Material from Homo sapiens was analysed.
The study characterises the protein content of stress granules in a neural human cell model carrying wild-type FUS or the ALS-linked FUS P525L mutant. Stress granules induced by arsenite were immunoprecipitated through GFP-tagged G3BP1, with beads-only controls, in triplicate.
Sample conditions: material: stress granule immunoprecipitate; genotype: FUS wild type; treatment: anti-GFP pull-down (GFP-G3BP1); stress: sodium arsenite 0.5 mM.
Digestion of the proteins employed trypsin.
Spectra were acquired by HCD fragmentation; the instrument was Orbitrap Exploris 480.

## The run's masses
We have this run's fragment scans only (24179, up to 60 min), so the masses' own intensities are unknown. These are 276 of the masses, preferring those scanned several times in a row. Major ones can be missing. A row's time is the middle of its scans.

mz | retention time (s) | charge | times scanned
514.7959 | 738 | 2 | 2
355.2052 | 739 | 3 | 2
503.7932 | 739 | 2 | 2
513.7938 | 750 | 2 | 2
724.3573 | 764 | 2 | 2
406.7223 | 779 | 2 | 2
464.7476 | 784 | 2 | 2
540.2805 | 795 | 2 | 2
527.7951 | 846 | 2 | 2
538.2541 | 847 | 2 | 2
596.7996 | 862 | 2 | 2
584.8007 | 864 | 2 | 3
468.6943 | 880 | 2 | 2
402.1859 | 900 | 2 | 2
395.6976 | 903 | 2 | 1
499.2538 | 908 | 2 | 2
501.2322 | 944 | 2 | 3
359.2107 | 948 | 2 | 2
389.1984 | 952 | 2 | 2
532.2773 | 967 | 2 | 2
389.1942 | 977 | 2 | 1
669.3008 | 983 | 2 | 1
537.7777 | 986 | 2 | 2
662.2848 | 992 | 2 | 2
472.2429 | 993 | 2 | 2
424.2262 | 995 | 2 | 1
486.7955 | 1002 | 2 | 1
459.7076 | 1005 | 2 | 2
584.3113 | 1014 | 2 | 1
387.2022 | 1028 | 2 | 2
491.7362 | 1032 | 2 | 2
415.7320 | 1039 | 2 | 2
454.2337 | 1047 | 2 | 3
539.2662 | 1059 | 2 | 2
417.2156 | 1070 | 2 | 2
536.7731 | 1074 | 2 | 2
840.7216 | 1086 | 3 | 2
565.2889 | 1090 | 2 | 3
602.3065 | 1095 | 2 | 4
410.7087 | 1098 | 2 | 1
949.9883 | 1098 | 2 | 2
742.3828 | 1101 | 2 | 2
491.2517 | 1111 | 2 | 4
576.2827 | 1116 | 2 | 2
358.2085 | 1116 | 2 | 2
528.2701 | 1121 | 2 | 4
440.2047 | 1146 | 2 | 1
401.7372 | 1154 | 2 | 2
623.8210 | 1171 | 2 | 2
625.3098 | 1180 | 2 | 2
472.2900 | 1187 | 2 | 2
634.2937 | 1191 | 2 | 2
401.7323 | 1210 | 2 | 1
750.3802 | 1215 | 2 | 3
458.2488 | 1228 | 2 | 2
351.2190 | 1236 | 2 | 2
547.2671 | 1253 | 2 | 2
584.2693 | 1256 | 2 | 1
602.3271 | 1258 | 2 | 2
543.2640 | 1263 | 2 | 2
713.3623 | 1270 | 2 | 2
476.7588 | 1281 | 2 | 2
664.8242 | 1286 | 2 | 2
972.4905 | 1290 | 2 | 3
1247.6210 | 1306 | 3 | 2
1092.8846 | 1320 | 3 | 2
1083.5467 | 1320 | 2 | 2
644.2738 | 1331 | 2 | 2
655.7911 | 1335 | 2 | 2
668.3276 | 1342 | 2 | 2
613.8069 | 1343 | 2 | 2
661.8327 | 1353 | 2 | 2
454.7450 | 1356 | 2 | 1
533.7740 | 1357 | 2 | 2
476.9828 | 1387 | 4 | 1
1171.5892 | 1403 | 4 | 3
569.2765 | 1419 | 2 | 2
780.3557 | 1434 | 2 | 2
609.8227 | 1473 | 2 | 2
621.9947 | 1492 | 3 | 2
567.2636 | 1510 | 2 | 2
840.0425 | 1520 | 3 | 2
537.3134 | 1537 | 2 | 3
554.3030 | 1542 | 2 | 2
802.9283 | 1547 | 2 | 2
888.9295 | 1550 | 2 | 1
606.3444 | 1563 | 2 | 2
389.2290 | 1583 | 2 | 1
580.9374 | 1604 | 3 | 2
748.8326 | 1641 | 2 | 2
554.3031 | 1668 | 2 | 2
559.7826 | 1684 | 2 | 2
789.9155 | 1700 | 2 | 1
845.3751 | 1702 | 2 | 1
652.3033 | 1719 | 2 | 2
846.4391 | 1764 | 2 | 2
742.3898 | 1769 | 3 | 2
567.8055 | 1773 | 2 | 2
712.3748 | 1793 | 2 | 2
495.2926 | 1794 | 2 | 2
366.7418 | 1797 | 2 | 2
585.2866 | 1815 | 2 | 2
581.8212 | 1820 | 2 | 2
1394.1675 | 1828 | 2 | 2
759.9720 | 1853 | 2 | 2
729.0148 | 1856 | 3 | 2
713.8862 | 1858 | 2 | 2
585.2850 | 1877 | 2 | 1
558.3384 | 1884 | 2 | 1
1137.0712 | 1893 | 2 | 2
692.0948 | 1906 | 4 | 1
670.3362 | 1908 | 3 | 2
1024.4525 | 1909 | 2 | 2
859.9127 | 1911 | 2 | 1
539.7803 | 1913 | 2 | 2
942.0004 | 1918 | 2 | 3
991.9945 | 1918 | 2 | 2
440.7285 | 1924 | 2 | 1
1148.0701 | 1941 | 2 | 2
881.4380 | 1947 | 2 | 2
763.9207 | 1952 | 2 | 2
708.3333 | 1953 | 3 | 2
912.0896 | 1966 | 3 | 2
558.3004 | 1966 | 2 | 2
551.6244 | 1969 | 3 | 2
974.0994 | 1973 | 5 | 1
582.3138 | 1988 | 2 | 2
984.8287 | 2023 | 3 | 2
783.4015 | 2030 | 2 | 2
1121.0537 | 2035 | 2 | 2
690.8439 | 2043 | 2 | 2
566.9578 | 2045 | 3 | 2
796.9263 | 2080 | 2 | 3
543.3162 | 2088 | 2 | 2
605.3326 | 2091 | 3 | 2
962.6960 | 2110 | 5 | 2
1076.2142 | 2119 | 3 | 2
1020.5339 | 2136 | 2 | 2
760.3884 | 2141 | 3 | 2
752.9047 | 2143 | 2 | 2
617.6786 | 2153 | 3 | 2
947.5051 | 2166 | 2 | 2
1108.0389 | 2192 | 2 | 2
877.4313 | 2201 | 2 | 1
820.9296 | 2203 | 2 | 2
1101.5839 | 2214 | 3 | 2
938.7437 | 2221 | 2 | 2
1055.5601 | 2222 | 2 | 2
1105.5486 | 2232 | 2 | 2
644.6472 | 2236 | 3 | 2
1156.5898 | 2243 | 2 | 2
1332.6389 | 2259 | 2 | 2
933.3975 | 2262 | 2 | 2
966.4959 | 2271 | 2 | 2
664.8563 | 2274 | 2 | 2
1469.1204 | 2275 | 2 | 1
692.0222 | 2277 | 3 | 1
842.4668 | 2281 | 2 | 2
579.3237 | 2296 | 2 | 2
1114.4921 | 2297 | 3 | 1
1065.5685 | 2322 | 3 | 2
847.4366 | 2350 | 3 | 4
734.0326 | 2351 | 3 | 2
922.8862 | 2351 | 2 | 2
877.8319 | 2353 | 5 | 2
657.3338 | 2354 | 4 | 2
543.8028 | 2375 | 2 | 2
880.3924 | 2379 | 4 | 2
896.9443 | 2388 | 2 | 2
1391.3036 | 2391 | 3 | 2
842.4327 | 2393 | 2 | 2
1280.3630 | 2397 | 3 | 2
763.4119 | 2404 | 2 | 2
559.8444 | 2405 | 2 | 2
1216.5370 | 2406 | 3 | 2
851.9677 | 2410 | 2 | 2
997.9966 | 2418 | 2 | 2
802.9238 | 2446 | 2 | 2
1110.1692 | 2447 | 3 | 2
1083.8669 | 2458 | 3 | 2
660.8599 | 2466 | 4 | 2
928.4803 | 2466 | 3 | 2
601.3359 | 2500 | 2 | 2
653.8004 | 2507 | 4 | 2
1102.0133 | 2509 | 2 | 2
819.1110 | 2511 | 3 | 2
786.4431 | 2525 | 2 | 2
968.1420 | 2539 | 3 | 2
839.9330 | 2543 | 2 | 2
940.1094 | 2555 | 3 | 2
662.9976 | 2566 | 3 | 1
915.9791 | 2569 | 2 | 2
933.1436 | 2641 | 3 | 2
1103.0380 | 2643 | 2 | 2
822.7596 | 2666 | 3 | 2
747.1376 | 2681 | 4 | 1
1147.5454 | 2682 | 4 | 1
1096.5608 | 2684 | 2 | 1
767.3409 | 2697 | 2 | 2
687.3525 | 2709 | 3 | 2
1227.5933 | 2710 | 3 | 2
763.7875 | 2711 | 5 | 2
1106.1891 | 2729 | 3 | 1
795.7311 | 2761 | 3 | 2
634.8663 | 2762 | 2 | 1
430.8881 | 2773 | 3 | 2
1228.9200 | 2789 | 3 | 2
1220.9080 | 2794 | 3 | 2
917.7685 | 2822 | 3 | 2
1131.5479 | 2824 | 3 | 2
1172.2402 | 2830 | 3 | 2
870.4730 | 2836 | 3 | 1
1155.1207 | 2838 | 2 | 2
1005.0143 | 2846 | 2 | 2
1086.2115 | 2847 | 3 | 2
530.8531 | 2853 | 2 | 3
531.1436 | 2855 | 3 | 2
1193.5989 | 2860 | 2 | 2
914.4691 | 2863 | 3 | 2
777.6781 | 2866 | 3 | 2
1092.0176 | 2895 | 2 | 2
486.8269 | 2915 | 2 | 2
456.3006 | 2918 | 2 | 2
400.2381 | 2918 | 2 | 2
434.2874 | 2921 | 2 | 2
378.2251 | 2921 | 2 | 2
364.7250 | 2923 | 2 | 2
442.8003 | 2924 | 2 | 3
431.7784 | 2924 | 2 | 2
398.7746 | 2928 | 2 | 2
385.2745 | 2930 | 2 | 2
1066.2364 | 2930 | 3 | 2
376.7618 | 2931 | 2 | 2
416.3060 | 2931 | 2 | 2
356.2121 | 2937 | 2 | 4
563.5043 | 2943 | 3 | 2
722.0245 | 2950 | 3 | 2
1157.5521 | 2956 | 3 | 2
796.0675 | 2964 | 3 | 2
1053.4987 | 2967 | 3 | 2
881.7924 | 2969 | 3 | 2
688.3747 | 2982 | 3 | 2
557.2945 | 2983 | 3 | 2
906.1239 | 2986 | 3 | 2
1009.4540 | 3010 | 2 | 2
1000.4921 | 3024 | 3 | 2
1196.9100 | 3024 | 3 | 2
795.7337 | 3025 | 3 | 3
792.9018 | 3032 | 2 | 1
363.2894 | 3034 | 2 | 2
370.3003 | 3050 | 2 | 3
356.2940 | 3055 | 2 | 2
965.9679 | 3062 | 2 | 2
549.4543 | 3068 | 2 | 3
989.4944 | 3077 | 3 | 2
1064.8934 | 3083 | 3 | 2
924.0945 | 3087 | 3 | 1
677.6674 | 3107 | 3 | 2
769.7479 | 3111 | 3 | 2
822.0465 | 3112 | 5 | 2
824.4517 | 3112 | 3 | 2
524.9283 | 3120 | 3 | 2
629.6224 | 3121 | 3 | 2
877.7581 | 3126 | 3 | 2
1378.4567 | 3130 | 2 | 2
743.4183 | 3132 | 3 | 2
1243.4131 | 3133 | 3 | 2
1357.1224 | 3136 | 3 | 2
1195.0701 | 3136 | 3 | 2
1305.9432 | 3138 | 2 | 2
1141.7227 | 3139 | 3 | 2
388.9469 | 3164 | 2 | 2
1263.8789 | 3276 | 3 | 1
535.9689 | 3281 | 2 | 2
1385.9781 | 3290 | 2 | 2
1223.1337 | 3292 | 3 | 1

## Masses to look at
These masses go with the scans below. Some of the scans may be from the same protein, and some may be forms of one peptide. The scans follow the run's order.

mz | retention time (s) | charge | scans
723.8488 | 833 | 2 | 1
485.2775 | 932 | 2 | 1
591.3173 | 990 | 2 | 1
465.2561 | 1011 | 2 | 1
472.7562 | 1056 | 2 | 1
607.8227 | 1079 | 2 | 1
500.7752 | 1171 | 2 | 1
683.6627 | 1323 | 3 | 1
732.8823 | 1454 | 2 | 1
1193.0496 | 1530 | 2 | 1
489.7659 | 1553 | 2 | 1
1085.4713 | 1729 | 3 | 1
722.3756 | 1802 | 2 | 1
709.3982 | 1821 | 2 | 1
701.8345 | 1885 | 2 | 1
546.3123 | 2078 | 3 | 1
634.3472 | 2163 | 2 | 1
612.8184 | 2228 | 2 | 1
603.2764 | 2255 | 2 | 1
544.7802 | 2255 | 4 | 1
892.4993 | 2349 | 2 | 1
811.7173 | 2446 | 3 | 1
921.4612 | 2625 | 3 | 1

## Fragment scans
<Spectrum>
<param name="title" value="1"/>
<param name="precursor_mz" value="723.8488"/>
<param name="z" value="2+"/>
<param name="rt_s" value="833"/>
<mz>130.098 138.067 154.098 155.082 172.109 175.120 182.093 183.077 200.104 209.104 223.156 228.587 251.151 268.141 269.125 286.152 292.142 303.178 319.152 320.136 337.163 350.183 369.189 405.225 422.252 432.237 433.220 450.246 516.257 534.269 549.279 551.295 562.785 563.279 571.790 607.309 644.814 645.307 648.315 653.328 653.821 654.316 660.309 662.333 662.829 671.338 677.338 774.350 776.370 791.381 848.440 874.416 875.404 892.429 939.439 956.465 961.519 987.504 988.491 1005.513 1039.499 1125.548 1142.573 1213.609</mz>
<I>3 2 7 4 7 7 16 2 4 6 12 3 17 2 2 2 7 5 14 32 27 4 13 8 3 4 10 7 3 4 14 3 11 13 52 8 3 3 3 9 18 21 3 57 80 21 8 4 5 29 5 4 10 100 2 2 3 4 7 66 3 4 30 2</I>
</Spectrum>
Putative peptide: QAHLTNQYM[Carbamidomethyl]QR - 0.90
Protein: Polyadenylate-binding protein 1 (PABPC1, P11940)
Peak identities:
320.136 → b3-NH3
337.163 → b3
182.093 → b2-H2O
319.152 → b3-H2O
433.220 → b4-NH3
172.109 → a2
175.120 → y1
450.246 → b4
776.370 → b7-NH3
303.178 → y2
534.269 → b5-NH3
432.237 → b4-H2O
200.104 → b2
422.252 → a4
648.315 → b6-NH3
551.295 → b5
286.152 → y2-NH3
956.465 → b8
183.077 → b2-NH3
939.439 → b8-NH3

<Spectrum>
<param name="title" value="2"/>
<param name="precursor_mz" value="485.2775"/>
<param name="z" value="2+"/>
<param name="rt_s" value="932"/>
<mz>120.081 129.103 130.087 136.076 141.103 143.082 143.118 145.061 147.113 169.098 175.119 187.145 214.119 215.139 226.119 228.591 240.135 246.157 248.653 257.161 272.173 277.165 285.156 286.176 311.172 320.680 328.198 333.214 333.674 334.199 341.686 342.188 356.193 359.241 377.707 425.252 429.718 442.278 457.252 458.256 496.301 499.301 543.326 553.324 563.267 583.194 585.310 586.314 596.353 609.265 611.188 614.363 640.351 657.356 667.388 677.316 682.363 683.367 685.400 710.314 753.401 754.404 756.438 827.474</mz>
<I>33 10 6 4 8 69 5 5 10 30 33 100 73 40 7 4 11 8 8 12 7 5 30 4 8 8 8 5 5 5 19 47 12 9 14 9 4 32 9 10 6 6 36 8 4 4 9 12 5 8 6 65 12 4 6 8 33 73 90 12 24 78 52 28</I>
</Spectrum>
Putative peptide: AAAAAATPAVR - 0.99
Protein: Polyadenylate-binding protein 1 (PABPC1, P11940) (or a close relative)
Peak identities:
685.400 → y7
214.119 → b3
143.082 → b2
614.363 → y6
756.438 → y8
543.326 → y5
175.119 → y1
442.278 → y4
169.098 → int(PA)
285.156 → b4
827.474 → y9
356.193 → b5
257.161 → y2-NH3
425.252 → y4-NH3
141.103 → int(PA-CO)
328.198 → y3-NH3
667.388 → y7-H2O
596.353 → y6-H2O
334.199 → y7-H2O++

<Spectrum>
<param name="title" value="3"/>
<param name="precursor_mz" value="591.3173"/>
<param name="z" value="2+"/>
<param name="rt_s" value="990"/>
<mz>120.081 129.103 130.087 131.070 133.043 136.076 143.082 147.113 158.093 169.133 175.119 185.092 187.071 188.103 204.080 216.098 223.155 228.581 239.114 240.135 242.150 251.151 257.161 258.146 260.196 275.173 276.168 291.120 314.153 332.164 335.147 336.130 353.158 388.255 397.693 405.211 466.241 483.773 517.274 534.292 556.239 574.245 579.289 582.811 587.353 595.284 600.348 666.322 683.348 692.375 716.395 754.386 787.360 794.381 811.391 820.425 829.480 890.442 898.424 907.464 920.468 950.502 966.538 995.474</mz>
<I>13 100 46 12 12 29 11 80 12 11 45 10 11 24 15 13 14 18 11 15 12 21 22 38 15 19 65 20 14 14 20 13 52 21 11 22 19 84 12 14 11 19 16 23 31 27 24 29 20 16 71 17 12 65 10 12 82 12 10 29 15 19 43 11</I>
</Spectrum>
Putative peptide: NTHLEAQLQK - 0.99
Protein: Centrosome-associated protein CEP250 (CEP250, Q9BV73)
Peak identities:
129.103 → y1-H2O
483.773 → y8++
829.480 → y7
147.113 → y1
716.395 → y6
794.381 → b7
353.158 → b3
130.087 → y1-NH3
966.538 → y8
258.146 → y2-NH3
587.353 → y5
666.322 → b6
907.464 → b8
595.284 → b5
188.103 → a2
582.811 → p-NH3++
257.161 → y2-H2O
251.151 → int(HL)
388.255 → y3
335.147 → b3-H2O
275.173 → y2
466.241 → b4
223.155 → int(HL-CO)
534.292 → y9++
336.130 → b3-NH3
216.098 → b2
242.150 → int(QL)
890.442 → b8-NH3
239.114 → int(TH)
397.693 → b7++

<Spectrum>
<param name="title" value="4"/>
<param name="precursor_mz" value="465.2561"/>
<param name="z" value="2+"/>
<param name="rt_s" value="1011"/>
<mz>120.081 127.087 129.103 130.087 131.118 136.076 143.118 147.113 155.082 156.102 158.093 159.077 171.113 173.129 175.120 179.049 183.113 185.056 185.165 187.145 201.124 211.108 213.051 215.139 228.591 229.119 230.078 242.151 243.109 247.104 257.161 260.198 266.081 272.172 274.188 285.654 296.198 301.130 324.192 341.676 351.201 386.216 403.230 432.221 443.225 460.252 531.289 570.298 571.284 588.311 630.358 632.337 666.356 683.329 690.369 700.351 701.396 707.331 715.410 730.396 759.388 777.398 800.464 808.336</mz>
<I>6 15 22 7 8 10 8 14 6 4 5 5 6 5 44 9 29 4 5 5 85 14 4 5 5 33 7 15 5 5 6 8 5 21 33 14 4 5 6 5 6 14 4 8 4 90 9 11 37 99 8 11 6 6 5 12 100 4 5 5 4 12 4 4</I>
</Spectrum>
Putative peptide: EVIQGEVR - 0.99
Protein: Centrosome-associated protein CEP250 (CEP250, Q9BV73)
Peak identities:
701.396 → y6
588.311 → y5
460.252 → y4
201.124 → a2
175.120 → y1
571.284 → y5-NH3
229.119 → b2
274.188 → y2
242.151 → int(IQ)
211.108 → b2-H2O
285.654 → y5-H2O++
570.298 → y5-H2O
351.201 → y6++
257.161 → y2-NH3
324.192 → b3-H2O
158.093 → y1-NH3
800.464 → y7
403.230 → y3
443.225 → y4-NH3

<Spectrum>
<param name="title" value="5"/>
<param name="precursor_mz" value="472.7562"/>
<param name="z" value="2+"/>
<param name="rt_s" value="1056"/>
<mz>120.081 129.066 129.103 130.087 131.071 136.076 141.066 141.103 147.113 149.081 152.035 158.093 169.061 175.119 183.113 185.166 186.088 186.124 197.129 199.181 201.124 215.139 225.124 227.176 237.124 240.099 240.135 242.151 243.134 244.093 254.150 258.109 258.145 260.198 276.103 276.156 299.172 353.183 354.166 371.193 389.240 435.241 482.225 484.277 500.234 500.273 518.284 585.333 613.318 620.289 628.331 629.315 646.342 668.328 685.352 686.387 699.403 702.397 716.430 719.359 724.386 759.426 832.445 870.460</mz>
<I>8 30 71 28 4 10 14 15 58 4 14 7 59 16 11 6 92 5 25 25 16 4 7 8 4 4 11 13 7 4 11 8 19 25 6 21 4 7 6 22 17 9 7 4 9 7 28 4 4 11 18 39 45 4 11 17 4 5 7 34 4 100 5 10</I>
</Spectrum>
Putative peptide: GQIQELEK - 0.99
Protein: Centrosome-associated protein CEP250 (CEP250, Q9BV73)
Peak identities:
759.426 → y6
186.088 → b2
129.103 → y1-H2O
169.061 → b2-NH3
147.113 → y1
646.342 → y5
629.315 → y5-NH3
518.284 → y4
130.087 → y1-NH3
371.193 → int(IQE)
276.156 → y2
258.145 → y2-H2O
628.331 → y5-H2O
389.240 → y3
242.151 → int(QI)
870.460 → y7-NH3
435.241 → y7-H2O++
500.234 → int(QELE)
258.109 → int(QE)
353.183 → int(IQE-H2O)
243.134 → int(EL)
225.124 → int(EL-H2O)
158.093 → a2
500.273 → y4-H2O
484.277 → int(IQEL)
299.172 → b3
215.139 → int(EL-CO)
240.099 → int(QE-H2O)

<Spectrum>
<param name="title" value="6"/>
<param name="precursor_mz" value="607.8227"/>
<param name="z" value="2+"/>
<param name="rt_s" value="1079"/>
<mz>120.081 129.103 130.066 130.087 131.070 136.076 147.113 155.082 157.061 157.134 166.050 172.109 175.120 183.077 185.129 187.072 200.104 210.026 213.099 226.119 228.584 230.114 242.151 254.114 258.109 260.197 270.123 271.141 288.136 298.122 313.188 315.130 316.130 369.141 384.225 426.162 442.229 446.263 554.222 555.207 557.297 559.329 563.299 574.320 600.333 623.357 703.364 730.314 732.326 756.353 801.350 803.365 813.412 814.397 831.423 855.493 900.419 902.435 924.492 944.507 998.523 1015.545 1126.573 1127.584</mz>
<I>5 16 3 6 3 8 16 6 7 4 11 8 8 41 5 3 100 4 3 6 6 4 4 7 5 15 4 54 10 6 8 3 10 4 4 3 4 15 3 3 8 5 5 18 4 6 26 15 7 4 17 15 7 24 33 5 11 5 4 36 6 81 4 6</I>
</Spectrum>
Putative peptide: AQALQEQGELK - 0.99
Protein: Centrosome-associated protein CEP250 (CEP250, Q9BV73)
Peak identities:
200.104 → b2
1015.545 → y9
271.141 → b3
183.077 → b2-NH3
944.507 → y8
831.423 → y7
703.364 → y6
814.397 → y7-NH3
574.320 → y5
147.113 → y1
129.103 → y1-H2O
260.197 → y2
446.263 → y4
172.109 → a2
557.297 → y5-NH3
313.188 → int(QAL)
254.114 → b3-NH3
813.412 → y7-H2O
998.523 → y9-NH3
130.087 → y1-NH3
1127.584 → y10-NH3 M+1
563.299 → y10-H2O++
258.109 → int(QE)
185.129 → int(AL)
1126.573 → y10-NH3
242.151 → int(LQ)
384.225 → b4
157.134 → int(AL-CO)
442.229 → int(ALQE)
230.114 → int(QE-CO)
315.130 → int(EQG)
187.072 → int(GE)

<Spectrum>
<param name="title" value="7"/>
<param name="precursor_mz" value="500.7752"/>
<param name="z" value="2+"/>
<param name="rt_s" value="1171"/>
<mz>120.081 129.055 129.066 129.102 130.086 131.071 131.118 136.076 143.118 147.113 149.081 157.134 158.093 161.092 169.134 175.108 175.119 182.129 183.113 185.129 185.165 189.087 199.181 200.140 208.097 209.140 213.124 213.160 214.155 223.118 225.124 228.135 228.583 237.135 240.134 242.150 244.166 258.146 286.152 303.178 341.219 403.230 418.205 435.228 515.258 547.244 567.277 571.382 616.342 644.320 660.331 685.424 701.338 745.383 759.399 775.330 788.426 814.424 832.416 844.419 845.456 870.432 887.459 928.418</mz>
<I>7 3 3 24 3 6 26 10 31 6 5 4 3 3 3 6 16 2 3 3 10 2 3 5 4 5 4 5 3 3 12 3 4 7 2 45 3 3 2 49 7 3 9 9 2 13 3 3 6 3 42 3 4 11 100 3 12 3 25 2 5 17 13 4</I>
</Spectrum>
Putative peptide: IQVLEDQR - 0.99
Protein: Centrosome-associated protein CEP250 (CEP250, Q9BV73)
Peak identities:
759.399 → y6
303.178 → y2
242.150 → b2
660.331 → y5
870.432 → y7-NH3
175.119 → y1
887.459 → y7
547.244 → y4
225.124 → b2-NH3
185.165 → int(VL-CO)
435.228 → y7-H2O++
418.205 → y3
341.219 → b3
200.140 → int(QV-CO)
213.160 → int(VL)
214.155 → a2
228.135 → int(QV)
158.093 → y1-NH3
286.152 → y2-NH3

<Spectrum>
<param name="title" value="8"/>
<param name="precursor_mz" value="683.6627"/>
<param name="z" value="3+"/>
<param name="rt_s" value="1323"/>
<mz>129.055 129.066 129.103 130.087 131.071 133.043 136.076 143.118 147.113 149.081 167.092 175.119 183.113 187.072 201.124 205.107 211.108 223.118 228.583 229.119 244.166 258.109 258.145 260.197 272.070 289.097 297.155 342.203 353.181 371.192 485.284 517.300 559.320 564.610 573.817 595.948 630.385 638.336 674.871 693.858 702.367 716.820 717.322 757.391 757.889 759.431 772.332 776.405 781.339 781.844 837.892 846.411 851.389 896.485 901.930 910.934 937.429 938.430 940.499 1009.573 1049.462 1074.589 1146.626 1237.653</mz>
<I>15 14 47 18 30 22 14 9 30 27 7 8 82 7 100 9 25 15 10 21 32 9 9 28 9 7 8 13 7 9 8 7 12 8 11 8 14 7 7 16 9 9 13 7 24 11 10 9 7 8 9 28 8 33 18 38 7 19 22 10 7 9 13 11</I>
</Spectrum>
Putative peptide: EVEC[Carbamidomethyl]QQEHIHELQELK - 0.99
Protein: Centrosome-associated protein CEP250 (CEP250, Q9BV73)
Peak identities:
201.124 → a2
129.103 → y1-H2O
910.934 → y14++
896.485 → y7
147.113 → y1
260.197 → y2
846.411 → y13++
211.108 → b2-H2O
757.889 → y12-NH3++
133.043 → imm(C(cam))
229.119 → b2
901.930 → y14-H2O++
130.087 → y1-NH3
693.858 → y11-NH3++
630.385 → y5
1146.626 → y9
759.431 → y6
573.817 → y9++
1009.573 → y8
702.367 → y11++
837.892 → y13-NH3++
258.109 → int(QE)
371.192 → int(ELQ)
564.610 → y13+++
353.181 → int(ELQ-H2O)
757.391 → y12-H2O++
517.300 → y4
289.097 → int(C[Carbamidomethyl]Q)
638.336 → y10++

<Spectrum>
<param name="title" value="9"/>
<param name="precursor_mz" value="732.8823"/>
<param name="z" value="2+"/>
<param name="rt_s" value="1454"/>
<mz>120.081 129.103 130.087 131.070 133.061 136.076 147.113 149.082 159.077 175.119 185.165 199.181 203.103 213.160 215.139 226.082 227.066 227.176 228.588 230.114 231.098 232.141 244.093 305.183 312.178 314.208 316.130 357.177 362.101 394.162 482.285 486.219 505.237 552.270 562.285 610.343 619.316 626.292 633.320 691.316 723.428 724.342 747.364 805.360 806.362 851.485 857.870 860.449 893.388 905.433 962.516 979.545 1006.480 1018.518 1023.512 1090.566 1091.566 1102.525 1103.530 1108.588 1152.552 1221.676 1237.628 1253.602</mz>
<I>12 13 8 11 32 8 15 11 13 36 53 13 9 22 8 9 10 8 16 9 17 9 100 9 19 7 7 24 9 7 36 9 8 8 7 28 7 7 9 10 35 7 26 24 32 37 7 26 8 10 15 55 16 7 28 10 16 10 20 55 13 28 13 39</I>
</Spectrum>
Putative peptide: DQLEQQLQGLHR - 0.99
Protein: Centrosome-associated protein CEP250 (CEP250, Q9BV73)
Peak identities:
244.093 → b2
979.545 → y8
1108.588 → y9
851.485 → y7
175.119 → y1
482.285 → y4
723.428 → y6
1221.676 → y10
610.343 → y5
357.177 → b3
312.178 → y2
1091.566 → y9-NH3
962.516 → y8-NH3
227.066 → b2-NH3
486.219 → b4
226.082 → b2-H2O

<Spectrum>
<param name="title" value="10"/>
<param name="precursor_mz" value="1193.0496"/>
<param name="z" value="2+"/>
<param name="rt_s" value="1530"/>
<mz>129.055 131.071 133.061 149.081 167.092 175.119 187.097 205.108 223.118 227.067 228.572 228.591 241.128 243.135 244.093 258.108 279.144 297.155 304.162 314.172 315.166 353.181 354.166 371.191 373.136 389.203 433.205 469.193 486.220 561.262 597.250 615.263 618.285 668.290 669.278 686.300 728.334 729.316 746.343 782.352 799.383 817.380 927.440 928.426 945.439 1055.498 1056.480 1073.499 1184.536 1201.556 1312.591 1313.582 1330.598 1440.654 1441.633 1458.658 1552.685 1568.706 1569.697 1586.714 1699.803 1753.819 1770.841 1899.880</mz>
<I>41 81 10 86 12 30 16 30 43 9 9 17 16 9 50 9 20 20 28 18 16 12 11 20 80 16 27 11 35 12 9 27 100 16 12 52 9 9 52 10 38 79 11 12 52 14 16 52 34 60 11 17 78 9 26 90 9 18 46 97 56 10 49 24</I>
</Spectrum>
Putative peptide: DQELEALQQEQQQAQGQEER - 0.99
Protein: Centrosome-associated protein CEP250 (CEP250, Q9BV73)
Peak identities:
618.285 → y5
1586.714 → y13
1458.658 → y12
373.136 → b3
817.380 → y7
1330.598 → y11
1201.556 → y10
1699.803 → y14
1073.499 → y9
945.439 → y8
686.300 → b6
746.343 → y6
244.093 → b2
1770.841 → y15
1569.697 → y13-NH3
799.383 → b7
486.220 → b4
1184.536 → b10
175.119 → y1
304.162 → y2
615.263 → b5
433.205 → y3
1441.633 → y12-NH3
1899.880 → y16
371.191 → int(QEL)
1568.706 → b13
314.172 → int(LEA)
1313.582 → y11-NH3
668.290 → b6-H2O
1056.480 → y9-NH3
1055.498 → b9
669.278 → b6-NH3
561.262 → y4
353.181 → int(QEL-H2O)
927.440 → b8
469.193 → b4-NH3
1312.591 → b11
1753.819 → y15-NH3
782.352 → b7-NH3
1440.654 → b12
227.067 → b2-NH3
243.135 → int(EL)
258.108 → int(QE)
597.250 → b5-H2O
728.334 → y6-H2O
729.316 → y6-NH3

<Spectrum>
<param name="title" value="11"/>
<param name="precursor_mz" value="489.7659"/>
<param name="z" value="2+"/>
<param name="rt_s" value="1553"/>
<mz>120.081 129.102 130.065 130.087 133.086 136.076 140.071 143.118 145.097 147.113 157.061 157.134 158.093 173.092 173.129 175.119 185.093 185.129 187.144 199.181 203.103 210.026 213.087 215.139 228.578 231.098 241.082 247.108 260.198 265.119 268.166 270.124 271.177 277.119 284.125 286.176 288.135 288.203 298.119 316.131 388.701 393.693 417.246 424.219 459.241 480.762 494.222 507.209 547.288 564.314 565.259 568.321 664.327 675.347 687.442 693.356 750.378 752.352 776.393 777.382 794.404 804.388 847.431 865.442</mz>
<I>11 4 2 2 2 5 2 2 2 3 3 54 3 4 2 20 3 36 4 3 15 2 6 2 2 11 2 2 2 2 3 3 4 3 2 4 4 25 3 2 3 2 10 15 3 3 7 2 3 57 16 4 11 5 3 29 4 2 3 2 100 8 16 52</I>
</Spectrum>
Putative peptide: LATEFELR - 0.99
Protein: CCR4-NOT transcription complex subunit 1 (CNOT1, A5YKK6)
Peak identities:
794.404 → y6
564.314 → y4
157.134 → a2
865.442 → y7
185.129 → b2
693.356 → y5
288.203 → y2
175.119 → y1
847.431 → y7-H2O
203.103 → int(TE-CO)
424.219 → y7-H2O++
231.098 → int(TE)
120.081 → imm(F)
417.246 → y3
213.087 → int(TE-H2O)
675.347 → y5-H2O
271.177 → y2-NH3
286.176 → b3
173.092 → int(AT)
277.119 → int(EF)
776.393 → y6-H2O
480.762 → p-H2O++
547.288 → y4-NH3
388.701 → y6-H2O++
268.166 → b3-H2O
158.093 → y1-NH3
777.382 → y6-NH3
145.097 → int(AT-CO)
507.209 → int(TEFE)

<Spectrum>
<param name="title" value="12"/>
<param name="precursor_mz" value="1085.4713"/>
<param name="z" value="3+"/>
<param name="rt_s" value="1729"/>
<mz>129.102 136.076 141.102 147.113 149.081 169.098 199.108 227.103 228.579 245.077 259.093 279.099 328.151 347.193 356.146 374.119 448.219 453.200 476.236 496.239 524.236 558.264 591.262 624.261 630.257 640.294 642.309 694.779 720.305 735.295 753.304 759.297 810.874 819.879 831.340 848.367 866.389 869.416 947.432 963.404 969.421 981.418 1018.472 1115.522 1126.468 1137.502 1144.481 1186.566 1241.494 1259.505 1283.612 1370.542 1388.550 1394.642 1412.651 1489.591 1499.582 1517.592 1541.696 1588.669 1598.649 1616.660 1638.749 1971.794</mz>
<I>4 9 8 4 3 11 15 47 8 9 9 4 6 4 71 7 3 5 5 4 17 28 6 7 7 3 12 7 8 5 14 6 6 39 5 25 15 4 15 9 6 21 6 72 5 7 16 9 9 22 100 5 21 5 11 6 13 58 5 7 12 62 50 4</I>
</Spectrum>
Putative peptide: ELDEHELDYDEEVPEEPAPAVQEDEAEK - 0.99
Protein: Zinc finger CCCH domain-containing protein 18 (ZC3H18, Q86VM9)
Peak identities:
1283.612 → y12
1115.522 → y10
356.146 → int(PEE)
1616.660 → b13
1517.592 → b12
1638.749 → y15
227.103 → int(PE)
819.879 → y15++
558.264 → y10++
848.367 → y7
1259.505 → b10
981.418 → b8
1388.550 → b11
524.236 → int(PEEPA)
1144.481 → b9
947.432 → y8
199.108 → int(PE-CO)
866.389 → b7
753.304 → b6
1499.582 → b12-H2O
1598.649 → b13-H2O
642.309 → y12++
1412.651 → y13
169.098 → int(PA)
1241.494 → b10-H2O
963.404 → b8-H2O
136.076 → imm(Y)
1186.566 → y11
259.093 → int(EE)
245.077 → int(DE)
720.305 → y6
141.102 → int(PA-CO)
694.779 → b11++
624.261 → b5
1588.669 → a13
630.257 → b10++
1137.502 → y20++
374.119 → int(DEE)
810.874 → y15-H2O++
591.262 → y5
1489.591 → a12
759.297 → b12++
1018.472 → y9
1541.696 → y14
1126.468 → b9-H2O
453.200 → int(PEEP)
735.295 → b6-H2O
476.236 → y4
1394.642 → y13-H2O
831.340 → y7-NH3
1370.542 → b11-H2O
869.416 → y16++
279.099 → int(DY)
129.102 → y1-H2O
347.193 → y3
147.113 → y1
1971.794 → b16
640.294 → int(PAVQED)

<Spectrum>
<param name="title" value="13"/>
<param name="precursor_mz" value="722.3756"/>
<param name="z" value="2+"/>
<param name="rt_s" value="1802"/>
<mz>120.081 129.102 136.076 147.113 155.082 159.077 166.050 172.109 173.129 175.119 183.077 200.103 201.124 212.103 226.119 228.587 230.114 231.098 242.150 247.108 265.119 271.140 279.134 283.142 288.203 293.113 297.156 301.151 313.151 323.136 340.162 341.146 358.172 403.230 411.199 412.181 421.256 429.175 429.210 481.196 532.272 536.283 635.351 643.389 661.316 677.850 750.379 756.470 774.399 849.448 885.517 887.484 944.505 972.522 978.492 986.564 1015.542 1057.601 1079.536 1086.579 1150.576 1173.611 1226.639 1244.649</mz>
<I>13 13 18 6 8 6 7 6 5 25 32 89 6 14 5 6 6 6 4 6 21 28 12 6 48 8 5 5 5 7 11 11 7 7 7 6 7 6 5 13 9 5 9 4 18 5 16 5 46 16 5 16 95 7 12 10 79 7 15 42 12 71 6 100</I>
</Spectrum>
Putative peptide: AQASAAGILEEDLR - 0.99
Protein: Centrosome-associated protein CEP250 (CEP250, Q9BV73)
Peak identities:
1244.649 → y12
944.505 → y8
200.103 → b2
1015.542 → y9
1173.611 → y11
288.203 → y2
774.399 → y6
1086.579 → y10
183.077 → b2-NH3
271.140 → b3
175.119 → y1
661.316 → y5
887.484 → y7
212.103 → int(ASA-H2O)
340.162 → b4-H2O
341.146 → b4-NH3
532.272 → y4
411.199 → b5-H2O
358.172 → b4
403.230 → y3
1226.639 → y12-H2O
159.077 → int(AS)
230.114 → int(ASA)
412.181 → b5-NH3
172.109 → a2
301.151 → int(ASAA)
677.850 → y13-H2O++
429.210 → b5
242.150 → int(AGI)

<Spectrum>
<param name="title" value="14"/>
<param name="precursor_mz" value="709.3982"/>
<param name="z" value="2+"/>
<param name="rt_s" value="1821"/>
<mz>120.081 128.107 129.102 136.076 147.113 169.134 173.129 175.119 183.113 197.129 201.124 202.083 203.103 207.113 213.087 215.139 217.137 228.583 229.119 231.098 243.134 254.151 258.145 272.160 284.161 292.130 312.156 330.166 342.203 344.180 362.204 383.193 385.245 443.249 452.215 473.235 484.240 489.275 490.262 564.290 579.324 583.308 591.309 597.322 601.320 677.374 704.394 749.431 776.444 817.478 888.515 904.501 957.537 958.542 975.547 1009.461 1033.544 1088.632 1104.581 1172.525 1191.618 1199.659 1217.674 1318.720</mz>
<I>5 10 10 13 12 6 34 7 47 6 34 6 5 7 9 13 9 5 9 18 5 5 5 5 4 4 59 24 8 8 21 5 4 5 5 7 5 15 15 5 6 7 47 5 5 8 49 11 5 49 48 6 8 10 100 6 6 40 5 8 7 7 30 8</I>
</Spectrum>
Putative peptide: VTELSALLTQSQK - 0.99
Protein: Centrosome-associated protein CEP250 (CEP250, Q9BV73)
Peak identities:
975.547 → y9
312.156 → b3-H2O
704.394 → y6
817.478 → y7
888.515 → y8
591.309 → y5
183.113 → b2-H2O
1088.632 → y10
173.129 → a2
201.124 → b2
1217.674 → y11
330.166 → b3
362.204 → y3
231.098 → int(TE)
490.262 → y4
215.139 → int(LT)
147.113 → y1
129.102 → y1-H2O
213.087 → int(TE-H2O)
344.180 → int(TEL)
1318.720 → y12
957.537 → y9-H2O
473.235 → y4-NH3
583.308 → b6-H2O
1199.659 → y11-H2O
197.129 → int(LT-H2O)
601.320 → b6
254.151 → int(LSA-H2O)
272.160 → int(LSA)
203.103 → int(TE-CO)
243.134 → int(EL)
258.145 → y2-NH3
443.249 → b4
385.245 → int(LSAL)

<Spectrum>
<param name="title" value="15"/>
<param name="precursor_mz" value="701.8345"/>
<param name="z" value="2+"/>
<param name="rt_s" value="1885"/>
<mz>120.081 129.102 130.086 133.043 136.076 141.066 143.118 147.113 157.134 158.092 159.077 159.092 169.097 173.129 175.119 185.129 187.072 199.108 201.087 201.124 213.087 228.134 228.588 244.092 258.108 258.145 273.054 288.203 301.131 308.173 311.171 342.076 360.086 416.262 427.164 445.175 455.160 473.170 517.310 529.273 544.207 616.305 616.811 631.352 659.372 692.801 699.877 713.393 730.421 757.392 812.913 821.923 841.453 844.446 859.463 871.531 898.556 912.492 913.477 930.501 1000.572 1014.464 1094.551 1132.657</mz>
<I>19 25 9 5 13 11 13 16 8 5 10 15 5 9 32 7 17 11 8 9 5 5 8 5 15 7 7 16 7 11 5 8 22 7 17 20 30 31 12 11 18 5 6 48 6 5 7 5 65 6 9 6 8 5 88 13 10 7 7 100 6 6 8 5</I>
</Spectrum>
Putative peptide: C[Pyro-carbamidomethyl]ESLAEVNTQLR - 0.75; alternatively another sequence or form - 0.25
Protein: Centrosome-associated protein CEP250 (CEP250, Q9BV73), if the peptide is right
Peak identities:
930.501 → y8
859.463 → y7
730.421 → y6
631.352 → y5
175.119 → y1
473.170 → b4
455.160 → b4-H2O
360.086 → b3
445.175 → a4
544.207 → b5
288.203 → y2
517.310 → y4
173.129 → int(SL-CO)
201.124 → int(SL)
342.076 → b3-H2O
157.134 → int(LA-CO)
201.087 → int(AE)
841.453 → y7-H2O
185.129 → int(LA)
273.054 → b2
913.477 → y8-NH3
912.492 → y8-H2O
416.262 → y3
158.092 → y1-NH3
713.393 → y6-NH3

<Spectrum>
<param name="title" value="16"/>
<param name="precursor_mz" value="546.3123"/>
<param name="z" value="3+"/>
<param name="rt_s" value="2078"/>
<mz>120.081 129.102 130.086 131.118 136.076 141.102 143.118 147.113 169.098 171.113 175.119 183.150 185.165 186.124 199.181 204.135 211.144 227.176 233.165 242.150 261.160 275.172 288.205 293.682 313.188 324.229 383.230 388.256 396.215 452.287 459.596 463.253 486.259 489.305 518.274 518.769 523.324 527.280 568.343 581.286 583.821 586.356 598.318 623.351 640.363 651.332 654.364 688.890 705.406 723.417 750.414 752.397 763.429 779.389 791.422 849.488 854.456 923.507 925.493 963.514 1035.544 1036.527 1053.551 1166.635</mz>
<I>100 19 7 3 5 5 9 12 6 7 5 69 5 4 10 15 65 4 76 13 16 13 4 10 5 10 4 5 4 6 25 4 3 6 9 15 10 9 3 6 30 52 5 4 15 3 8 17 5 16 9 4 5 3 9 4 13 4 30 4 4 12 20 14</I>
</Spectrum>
Putative peptide: LFPLIQAMHPTLAGK - 0.99
Protein: Polyadenylate-binding protein 1 (PABPC1, P11940) (or a close relative)
Peak identities:
120.081 → imm(F)
233.165 → a2
183.150 → int(PL-CO)
211.144 → int(PL)
586.356 → y6
925.493 → y9
583.821 → y11++
459.596 → y13+++
1053.551 → y10
129.102 → y1-H2O
688.890 → y13++
723.417 → y7
261.160 → b2
204.135 → y2
518.769 → y10-NH3++
640.363 → y12++
1166.635 → y11
242.150 → int(IQ)
275.172 → y3
854.456 → y8
1036.527 → y10-NH3
147.113 → y1
199.181 → int(LI-CO)
324.229 → int(PLI)
523.324 → int(PLIQA)
293.682 → y6++
527.280 → y10++
518.274 → y10-H2O++
654.364 → int(PLIQAM)
130.086 → y1-NH3
452.287 → int(PLIQ)
489.305 → y5
313.188 → int(IQA)
388.256 → y4
705.406 → y7-H2O
1035.544 → y10-H2O
227.176 → int(LI)
463.253 → y9++
383.230 → int(PTLA)
186.124 → y2-H2O
568.343 → y6-H2O

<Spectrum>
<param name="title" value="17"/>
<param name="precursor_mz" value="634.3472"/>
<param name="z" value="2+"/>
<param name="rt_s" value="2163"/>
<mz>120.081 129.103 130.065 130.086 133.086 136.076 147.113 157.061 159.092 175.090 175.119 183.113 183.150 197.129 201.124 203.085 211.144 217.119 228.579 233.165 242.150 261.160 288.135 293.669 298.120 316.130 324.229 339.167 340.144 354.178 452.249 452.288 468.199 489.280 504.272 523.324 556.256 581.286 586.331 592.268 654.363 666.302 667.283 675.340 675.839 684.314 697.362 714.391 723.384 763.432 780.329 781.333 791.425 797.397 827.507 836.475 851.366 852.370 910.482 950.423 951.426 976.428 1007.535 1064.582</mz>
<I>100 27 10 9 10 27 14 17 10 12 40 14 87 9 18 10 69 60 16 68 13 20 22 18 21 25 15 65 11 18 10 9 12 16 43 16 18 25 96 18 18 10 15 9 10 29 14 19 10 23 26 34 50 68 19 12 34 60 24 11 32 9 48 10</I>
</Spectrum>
Against scan 16, this peptide measures about 369.24 Da lighter. Shared peaks include that scan's b2. Shifted by that mass: scan 16's y6 to 217.119 (y2 here), y7 to 354.178 (y3 here), y9 to 556.256 (y5 here), y10 to 684.314 (y6 here), y11 to 797.397 (y7 here).
Putative peptide: LFPLIQAMHPT - 0.99
Protein: Polyadenylate-binding protein 1 (PABPC1, P11940) (or a close relative)
Peak identities:
120.081 → imm(F)
797.397 → y7
233.165 → a2
217.119 → y2
1007.535 → y9
504.272 → y9++
684.314 → y6
910.482 → y8
261.160 → b2
556.256 → y5
354.178 → y3
654.363 → int(PLIQAM)
523.324 → int(PLIQA)
324.229 → int(PLI)
667.283 → y6-NH3
340.144 → int(AMH)
666.302 → y6-H2O
452.288 → int(PLIQ)

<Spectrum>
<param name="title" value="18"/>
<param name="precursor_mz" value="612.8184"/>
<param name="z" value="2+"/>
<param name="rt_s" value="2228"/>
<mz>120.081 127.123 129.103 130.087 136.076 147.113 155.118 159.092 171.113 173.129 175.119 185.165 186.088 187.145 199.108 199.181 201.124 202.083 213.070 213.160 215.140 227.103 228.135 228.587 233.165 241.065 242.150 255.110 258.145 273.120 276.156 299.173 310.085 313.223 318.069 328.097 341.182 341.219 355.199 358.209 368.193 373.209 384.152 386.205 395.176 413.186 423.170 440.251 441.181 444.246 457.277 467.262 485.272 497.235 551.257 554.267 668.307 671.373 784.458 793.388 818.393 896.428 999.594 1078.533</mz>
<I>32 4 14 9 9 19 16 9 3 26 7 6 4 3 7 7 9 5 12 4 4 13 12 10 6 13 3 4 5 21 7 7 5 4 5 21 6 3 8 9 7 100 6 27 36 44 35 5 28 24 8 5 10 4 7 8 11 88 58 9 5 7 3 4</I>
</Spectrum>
Putative peptide: C[Pyro-carbamidomethyl]PSILGGLAPEK - 0.75; alternatively another sequence or form - 0.25
Protein: CCR4-NOT transcription complex subunit 1 (CNOT1, A5YKK6), if the peptide is right
Peak identities:
373.209 → y3
671.373 → y7
784.458 → y8
413.186 → a4
423.170 → b4-H2O
441.181 → b4
173.129 → int(SI-CO)
444.246 → y4
328.097 → b3
147.113 → y1
129.103 → y1-H2O
241.065 → b2
227.103 → int(PE)
213.070 → a2
228.135 → int(LGG)
668.307 → b7
201.124 → int(SI)
130.087 → y1-NH3
355.199 → y3-H2O
554.267 → b5
299.173 → int(GGLA)
199.108 → int(PE-CO)
276.156 → y2
258.145 → y2-H2O
310.085 → b3-H2O
1078.533 → b11
341.219 → int(ILGG)
171.113 → int(LG)
242.150 → int(GLA)

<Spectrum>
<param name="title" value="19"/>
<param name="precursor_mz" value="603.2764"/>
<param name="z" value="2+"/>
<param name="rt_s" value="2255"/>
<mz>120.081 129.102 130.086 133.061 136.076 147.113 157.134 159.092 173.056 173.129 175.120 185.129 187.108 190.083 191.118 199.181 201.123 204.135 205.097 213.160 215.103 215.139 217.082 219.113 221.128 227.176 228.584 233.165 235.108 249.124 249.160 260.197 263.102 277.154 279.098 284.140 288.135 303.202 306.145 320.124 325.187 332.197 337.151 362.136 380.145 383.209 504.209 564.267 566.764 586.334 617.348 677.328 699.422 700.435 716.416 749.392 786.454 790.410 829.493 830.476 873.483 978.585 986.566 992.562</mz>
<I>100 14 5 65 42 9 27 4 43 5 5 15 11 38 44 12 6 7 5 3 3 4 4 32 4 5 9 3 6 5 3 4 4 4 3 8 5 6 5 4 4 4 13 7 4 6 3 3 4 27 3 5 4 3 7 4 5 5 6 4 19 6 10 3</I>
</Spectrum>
Putative peptide: ALYDTFSAFGN - 0.99
Protein: Polyadenylate-binding protein 1 (PABPC1, P11940) (or a close relative)
Peak identities:
120.081 → imm(F)
133.061 → y1
191.118 → int(AF-CO)
173.056 → y2-NH3
136.076 → imm(Y)
190.083 → y2
219.113 → int(AF)
157.134 → a2
185.129 → b2
337.151 → y3
362.136 → int(YDT-H2O)
235.108 → int(FS)
205.097 → int(FG)
306.145 → int(FSA)
288.135 → int(FSA-H2O)
249.124 → int(TF)
380.145 → int(YDT)
277.154 → int(LY)
221.128 → int(TF-CO)
217.082 → int(DT)
320.124 → y3-NH3
279.098 → int(YD)
249.160 → int(LY-CO)
564.267 → b5

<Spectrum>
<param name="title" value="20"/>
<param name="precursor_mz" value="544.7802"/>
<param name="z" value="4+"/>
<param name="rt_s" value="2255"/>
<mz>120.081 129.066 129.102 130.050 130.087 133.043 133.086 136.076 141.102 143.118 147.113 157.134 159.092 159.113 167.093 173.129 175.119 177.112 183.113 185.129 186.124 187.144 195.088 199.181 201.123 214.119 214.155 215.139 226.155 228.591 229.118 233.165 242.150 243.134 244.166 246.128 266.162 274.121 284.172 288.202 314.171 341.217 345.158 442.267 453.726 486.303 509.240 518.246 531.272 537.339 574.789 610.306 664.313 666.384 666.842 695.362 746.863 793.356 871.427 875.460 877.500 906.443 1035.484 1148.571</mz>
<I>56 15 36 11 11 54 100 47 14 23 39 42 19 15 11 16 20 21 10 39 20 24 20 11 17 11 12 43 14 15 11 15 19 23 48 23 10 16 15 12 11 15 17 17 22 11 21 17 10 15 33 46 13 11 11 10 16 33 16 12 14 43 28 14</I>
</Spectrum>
Putative peptide: QLVTLEC[Carbamidomethyl]LALELEENHHK - 0.99
Protein: Centrosome-associated protein CEP250 (CEP250, Q9BV73)
Peak identities:
133.043 → imm(C(cam))
610.306 → y10++
906.443 → y7
147.113 → y1
129.102 → y1-H2O
574.789 → y9++
793.356 → y6
1035.484 → y8
453.726 → y7++
509.240 → y8-H2O++
242.150 → b2
518.246 → y8++
345.158 → int(C[Carbamidomethyl]LA)
442.267 → b4
746.863 → y12++
537.339 → b5-H2O
341.217 → b3
284.172 → y2
1148.571 → y9
664.313 → y5
214.155 → a2
666.384 → b6-H2O
130.087 → y1-NH3
666.842 → y11++
314.171 → int(ALE)
266.162 → y2-H2O

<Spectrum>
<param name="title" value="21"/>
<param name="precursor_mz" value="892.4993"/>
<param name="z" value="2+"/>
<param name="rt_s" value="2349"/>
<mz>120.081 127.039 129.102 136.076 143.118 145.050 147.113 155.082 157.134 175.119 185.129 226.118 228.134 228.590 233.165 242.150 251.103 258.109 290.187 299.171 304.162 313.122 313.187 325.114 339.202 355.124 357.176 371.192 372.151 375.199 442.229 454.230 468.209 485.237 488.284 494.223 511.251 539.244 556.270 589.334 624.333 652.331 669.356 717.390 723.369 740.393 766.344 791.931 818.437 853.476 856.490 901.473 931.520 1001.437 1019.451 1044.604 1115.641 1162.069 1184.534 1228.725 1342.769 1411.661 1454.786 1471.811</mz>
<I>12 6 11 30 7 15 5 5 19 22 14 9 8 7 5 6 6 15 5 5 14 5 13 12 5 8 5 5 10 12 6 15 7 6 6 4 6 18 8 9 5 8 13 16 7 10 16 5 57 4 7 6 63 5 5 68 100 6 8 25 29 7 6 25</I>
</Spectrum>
Putative peptide: ALQENLALLTQTLAER - 0.99
Protein: Centrosome-associated protein CEP250 (CEP250, Q9BV73)
Peak identities:
1115.641 → y10
1044.604 → y9
931.520 → y8
818.437 → y7
1342.769 → y12
1471.811 → y13
1228.725 → y11
175.119 → y1
157.134 → a2
539.244 → b5-NH3
717.390 → y6
258.109 → int(QE)
304.162 → y2
185.129 → b2
313.187 → b3
669.356 → b6
375.199 → y3
740.393 → b7
372.151 → int(QEN)
589.334 → y5
652.331 → b6-NH3
556.270 → b5
228.134 → int(NL)
723.369 → b7-NH3
485.237 → int(LQEN)
442.229 → b4
488.284 → y4
242.150 → int(LQ)
1454.786 → y13-NH3
357.176 → int(ENL)
791.931 → y14-NH3++
299.171 → int(NLA)
371.192 → int(LQE)
853.476 → b8

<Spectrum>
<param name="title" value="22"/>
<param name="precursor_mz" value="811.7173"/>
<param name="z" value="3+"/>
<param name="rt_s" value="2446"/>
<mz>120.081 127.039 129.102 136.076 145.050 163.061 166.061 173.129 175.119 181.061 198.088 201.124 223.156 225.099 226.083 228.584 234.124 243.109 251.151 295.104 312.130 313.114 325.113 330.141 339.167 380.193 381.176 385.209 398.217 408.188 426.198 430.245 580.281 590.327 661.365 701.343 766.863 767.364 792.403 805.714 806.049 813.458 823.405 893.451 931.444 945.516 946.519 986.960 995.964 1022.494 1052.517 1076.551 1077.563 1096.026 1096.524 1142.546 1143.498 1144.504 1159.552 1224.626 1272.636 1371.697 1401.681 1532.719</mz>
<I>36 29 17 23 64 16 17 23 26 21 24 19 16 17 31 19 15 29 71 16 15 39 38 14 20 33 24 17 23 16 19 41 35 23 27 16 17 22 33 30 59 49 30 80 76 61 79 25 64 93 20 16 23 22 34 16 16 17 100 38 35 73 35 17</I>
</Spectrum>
Putative peptide: QNSLESELMELHETMASLQSR - 0.99
Protein: Centrosome-associated protein CEP250 (CEP250, Q9BV73)
Peak identities:
1159.552 → y10
1022.494 → y9
893.451 → y8
931.444 → y16++
251.151 → int(LH)
995.964 → y17++
806.049 → p-NH3+++
313.114 → b3-NH3
1272.636 → y11
580.281 → y10++
1401.681 → y12
1096.524 → y19++ M+1
792.403 → y7
380.193 → int(ELH)
226.083 → b2-NH3
805.714 → p-H2O+++
823.405 → y14++
243.109 → b2
661.365 → y6
175.119 → y1
986.960 → y17-H2O++
590.327 → y5
173.129 → int(SL-CO)
1096.026 → y19++
767.364 → y13++ M+1
426.198 → b4-NH3
201.124 → int(SL)
225.099 → b2-H2O
1532.719 → y13
766.863 → y13++
1144.504 → b10-H2O M+1
223.156 → int(LH-CO)
701.343 → y12++
1143.498 → b10-H2O
312.130 → b3-H2O
330.141 → b3

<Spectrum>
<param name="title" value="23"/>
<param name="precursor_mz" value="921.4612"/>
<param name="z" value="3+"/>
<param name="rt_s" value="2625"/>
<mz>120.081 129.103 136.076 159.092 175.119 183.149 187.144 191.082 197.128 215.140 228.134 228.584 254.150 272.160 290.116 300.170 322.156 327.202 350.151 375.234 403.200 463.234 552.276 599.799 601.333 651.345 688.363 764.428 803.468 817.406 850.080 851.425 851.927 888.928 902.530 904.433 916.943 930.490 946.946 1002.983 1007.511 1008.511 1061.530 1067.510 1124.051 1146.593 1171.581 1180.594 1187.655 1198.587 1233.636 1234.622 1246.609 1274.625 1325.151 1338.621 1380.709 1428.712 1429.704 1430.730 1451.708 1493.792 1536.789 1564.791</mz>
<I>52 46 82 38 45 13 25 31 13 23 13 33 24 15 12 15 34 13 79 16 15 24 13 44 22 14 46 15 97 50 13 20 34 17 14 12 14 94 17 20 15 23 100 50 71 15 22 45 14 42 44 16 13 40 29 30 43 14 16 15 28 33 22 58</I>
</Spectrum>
Putative peptide: ITGMLLEIDNSELLHMLESPESLR plus a sodium ion in place of a proton (+21.982 Da), site not determined - 0.90
Protein: Polyadenylate-binding protein 1 (PABPC1, P11940) (or a close relative)
Peak identities:
1061.530 → y9
930.490 → y8
1124.051 → y19++
1564.791 → b14
1067.510 → y18++
817.406 → y7
688.363 → y6
175.119 → y1
1180.594 → y20++
599.799 → y10++
1198.587 → y10
1274.625 → y22++
851.927 → b15++ M+1
1338.621 → b12
1325.151 → y23++
1451.708 → b13
187.144 → a2
254.150 → b3-H2O
215.140 → b2
1171.581 → y20-H2O++
1536.789 → a14
601.333 → y5
851.425 → b15++
1002.983 → y17++
888.928 → y15++
375.234 → y3
403.200 → b4
272.160 → b3
916.943 → b16++
197.128 → b2-H2O
850.080 → y22+++
290.116 → int(TGM)

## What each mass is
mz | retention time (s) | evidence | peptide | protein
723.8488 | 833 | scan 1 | QAHLTNQYM[Carbamidomethyl]QR | PABPC1
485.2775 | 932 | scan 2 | AAAAAATPAVR | PABPC1 (or a close relative)
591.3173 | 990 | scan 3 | NTHLEAQLQK | CEP250
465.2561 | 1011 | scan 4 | EVIQGEVR | CEP250
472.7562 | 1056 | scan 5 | GQIQELEK | CEP250
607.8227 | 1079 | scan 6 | AQALQEQGELK | CEP250
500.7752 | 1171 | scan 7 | IQVLEDQR | CEP250
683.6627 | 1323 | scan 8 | EVEC[Carbamidomethyl]QQEHIHELQELK | CEP250
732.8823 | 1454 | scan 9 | DQLEQQLQGLHR | CEP250
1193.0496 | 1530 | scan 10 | DQELEALQQEQQQAQGQEER | CEP250
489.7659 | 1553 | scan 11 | LATEFELR | CNOT1
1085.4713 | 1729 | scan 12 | ELDEHELDYDEEVPEEPAPAVQEDEAEK | ZC3H18
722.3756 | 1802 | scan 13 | AQASAAGILEEDLR | CEP250
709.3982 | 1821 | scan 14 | VTELSALLTQSQK | CEP250
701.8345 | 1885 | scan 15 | C[Pyro-carbamidomethyl]ESLAEVNTQLR (uncertain) | CEP250, if the peptide is right
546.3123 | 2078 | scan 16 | LFPLIQAMHPTLAGK | PABPC1 (or a close relative)
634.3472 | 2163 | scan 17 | LFPLIQAMHPT | PABPC1 (or a close relative)
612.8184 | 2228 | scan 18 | C[Pyro-carbamidomethyl]PSILGGLAPEK (uncertain) | CNOT1, if the peptide is right
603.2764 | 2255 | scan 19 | ALYDTFSAFGN | PABPC1 (or a close relative)
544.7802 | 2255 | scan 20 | QLVTLEC[Carbamidomethyl]LALELEENHHK | CEP250
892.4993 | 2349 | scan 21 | ALQENLALLTQTLAER | CEP250
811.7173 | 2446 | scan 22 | QNSLESELMELHETMASLQSR | CEP250
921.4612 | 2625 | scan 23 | ITGMLLEIDNSELLHMLESPESLR plus a sodium ion in place of a proton (+21.982 Da), site not determined | PABPC1 (or a close relative)

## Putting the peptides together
- Scans 1, 2, 16, 17, 19 and 23: 6 peptides of Polyadenylate-binding protein 1 (PABPC1, P11940). These scans cover residues 114-124, 375-385, 496-506 and 566-604 of its 636 residues. 5 of the peptides could also come from a close relative.
- Scans 3, 4, 5, 6, 7, 8, 9, 10, 13, 14, 20, 21 and 22: 13 peptides of Centrosome-associated protein CEP250 (CEP250, Q9BV73). These scans cover residues 285-297, 661-670, 802-809, 1308-1328, 1369-1382, 1402-1412, 1418-1433, 1442-1449, 1551-1568, 1667-1674, 1737-1764 and 1816-1835 of its 2442 residues. Scan 15 may belong here too.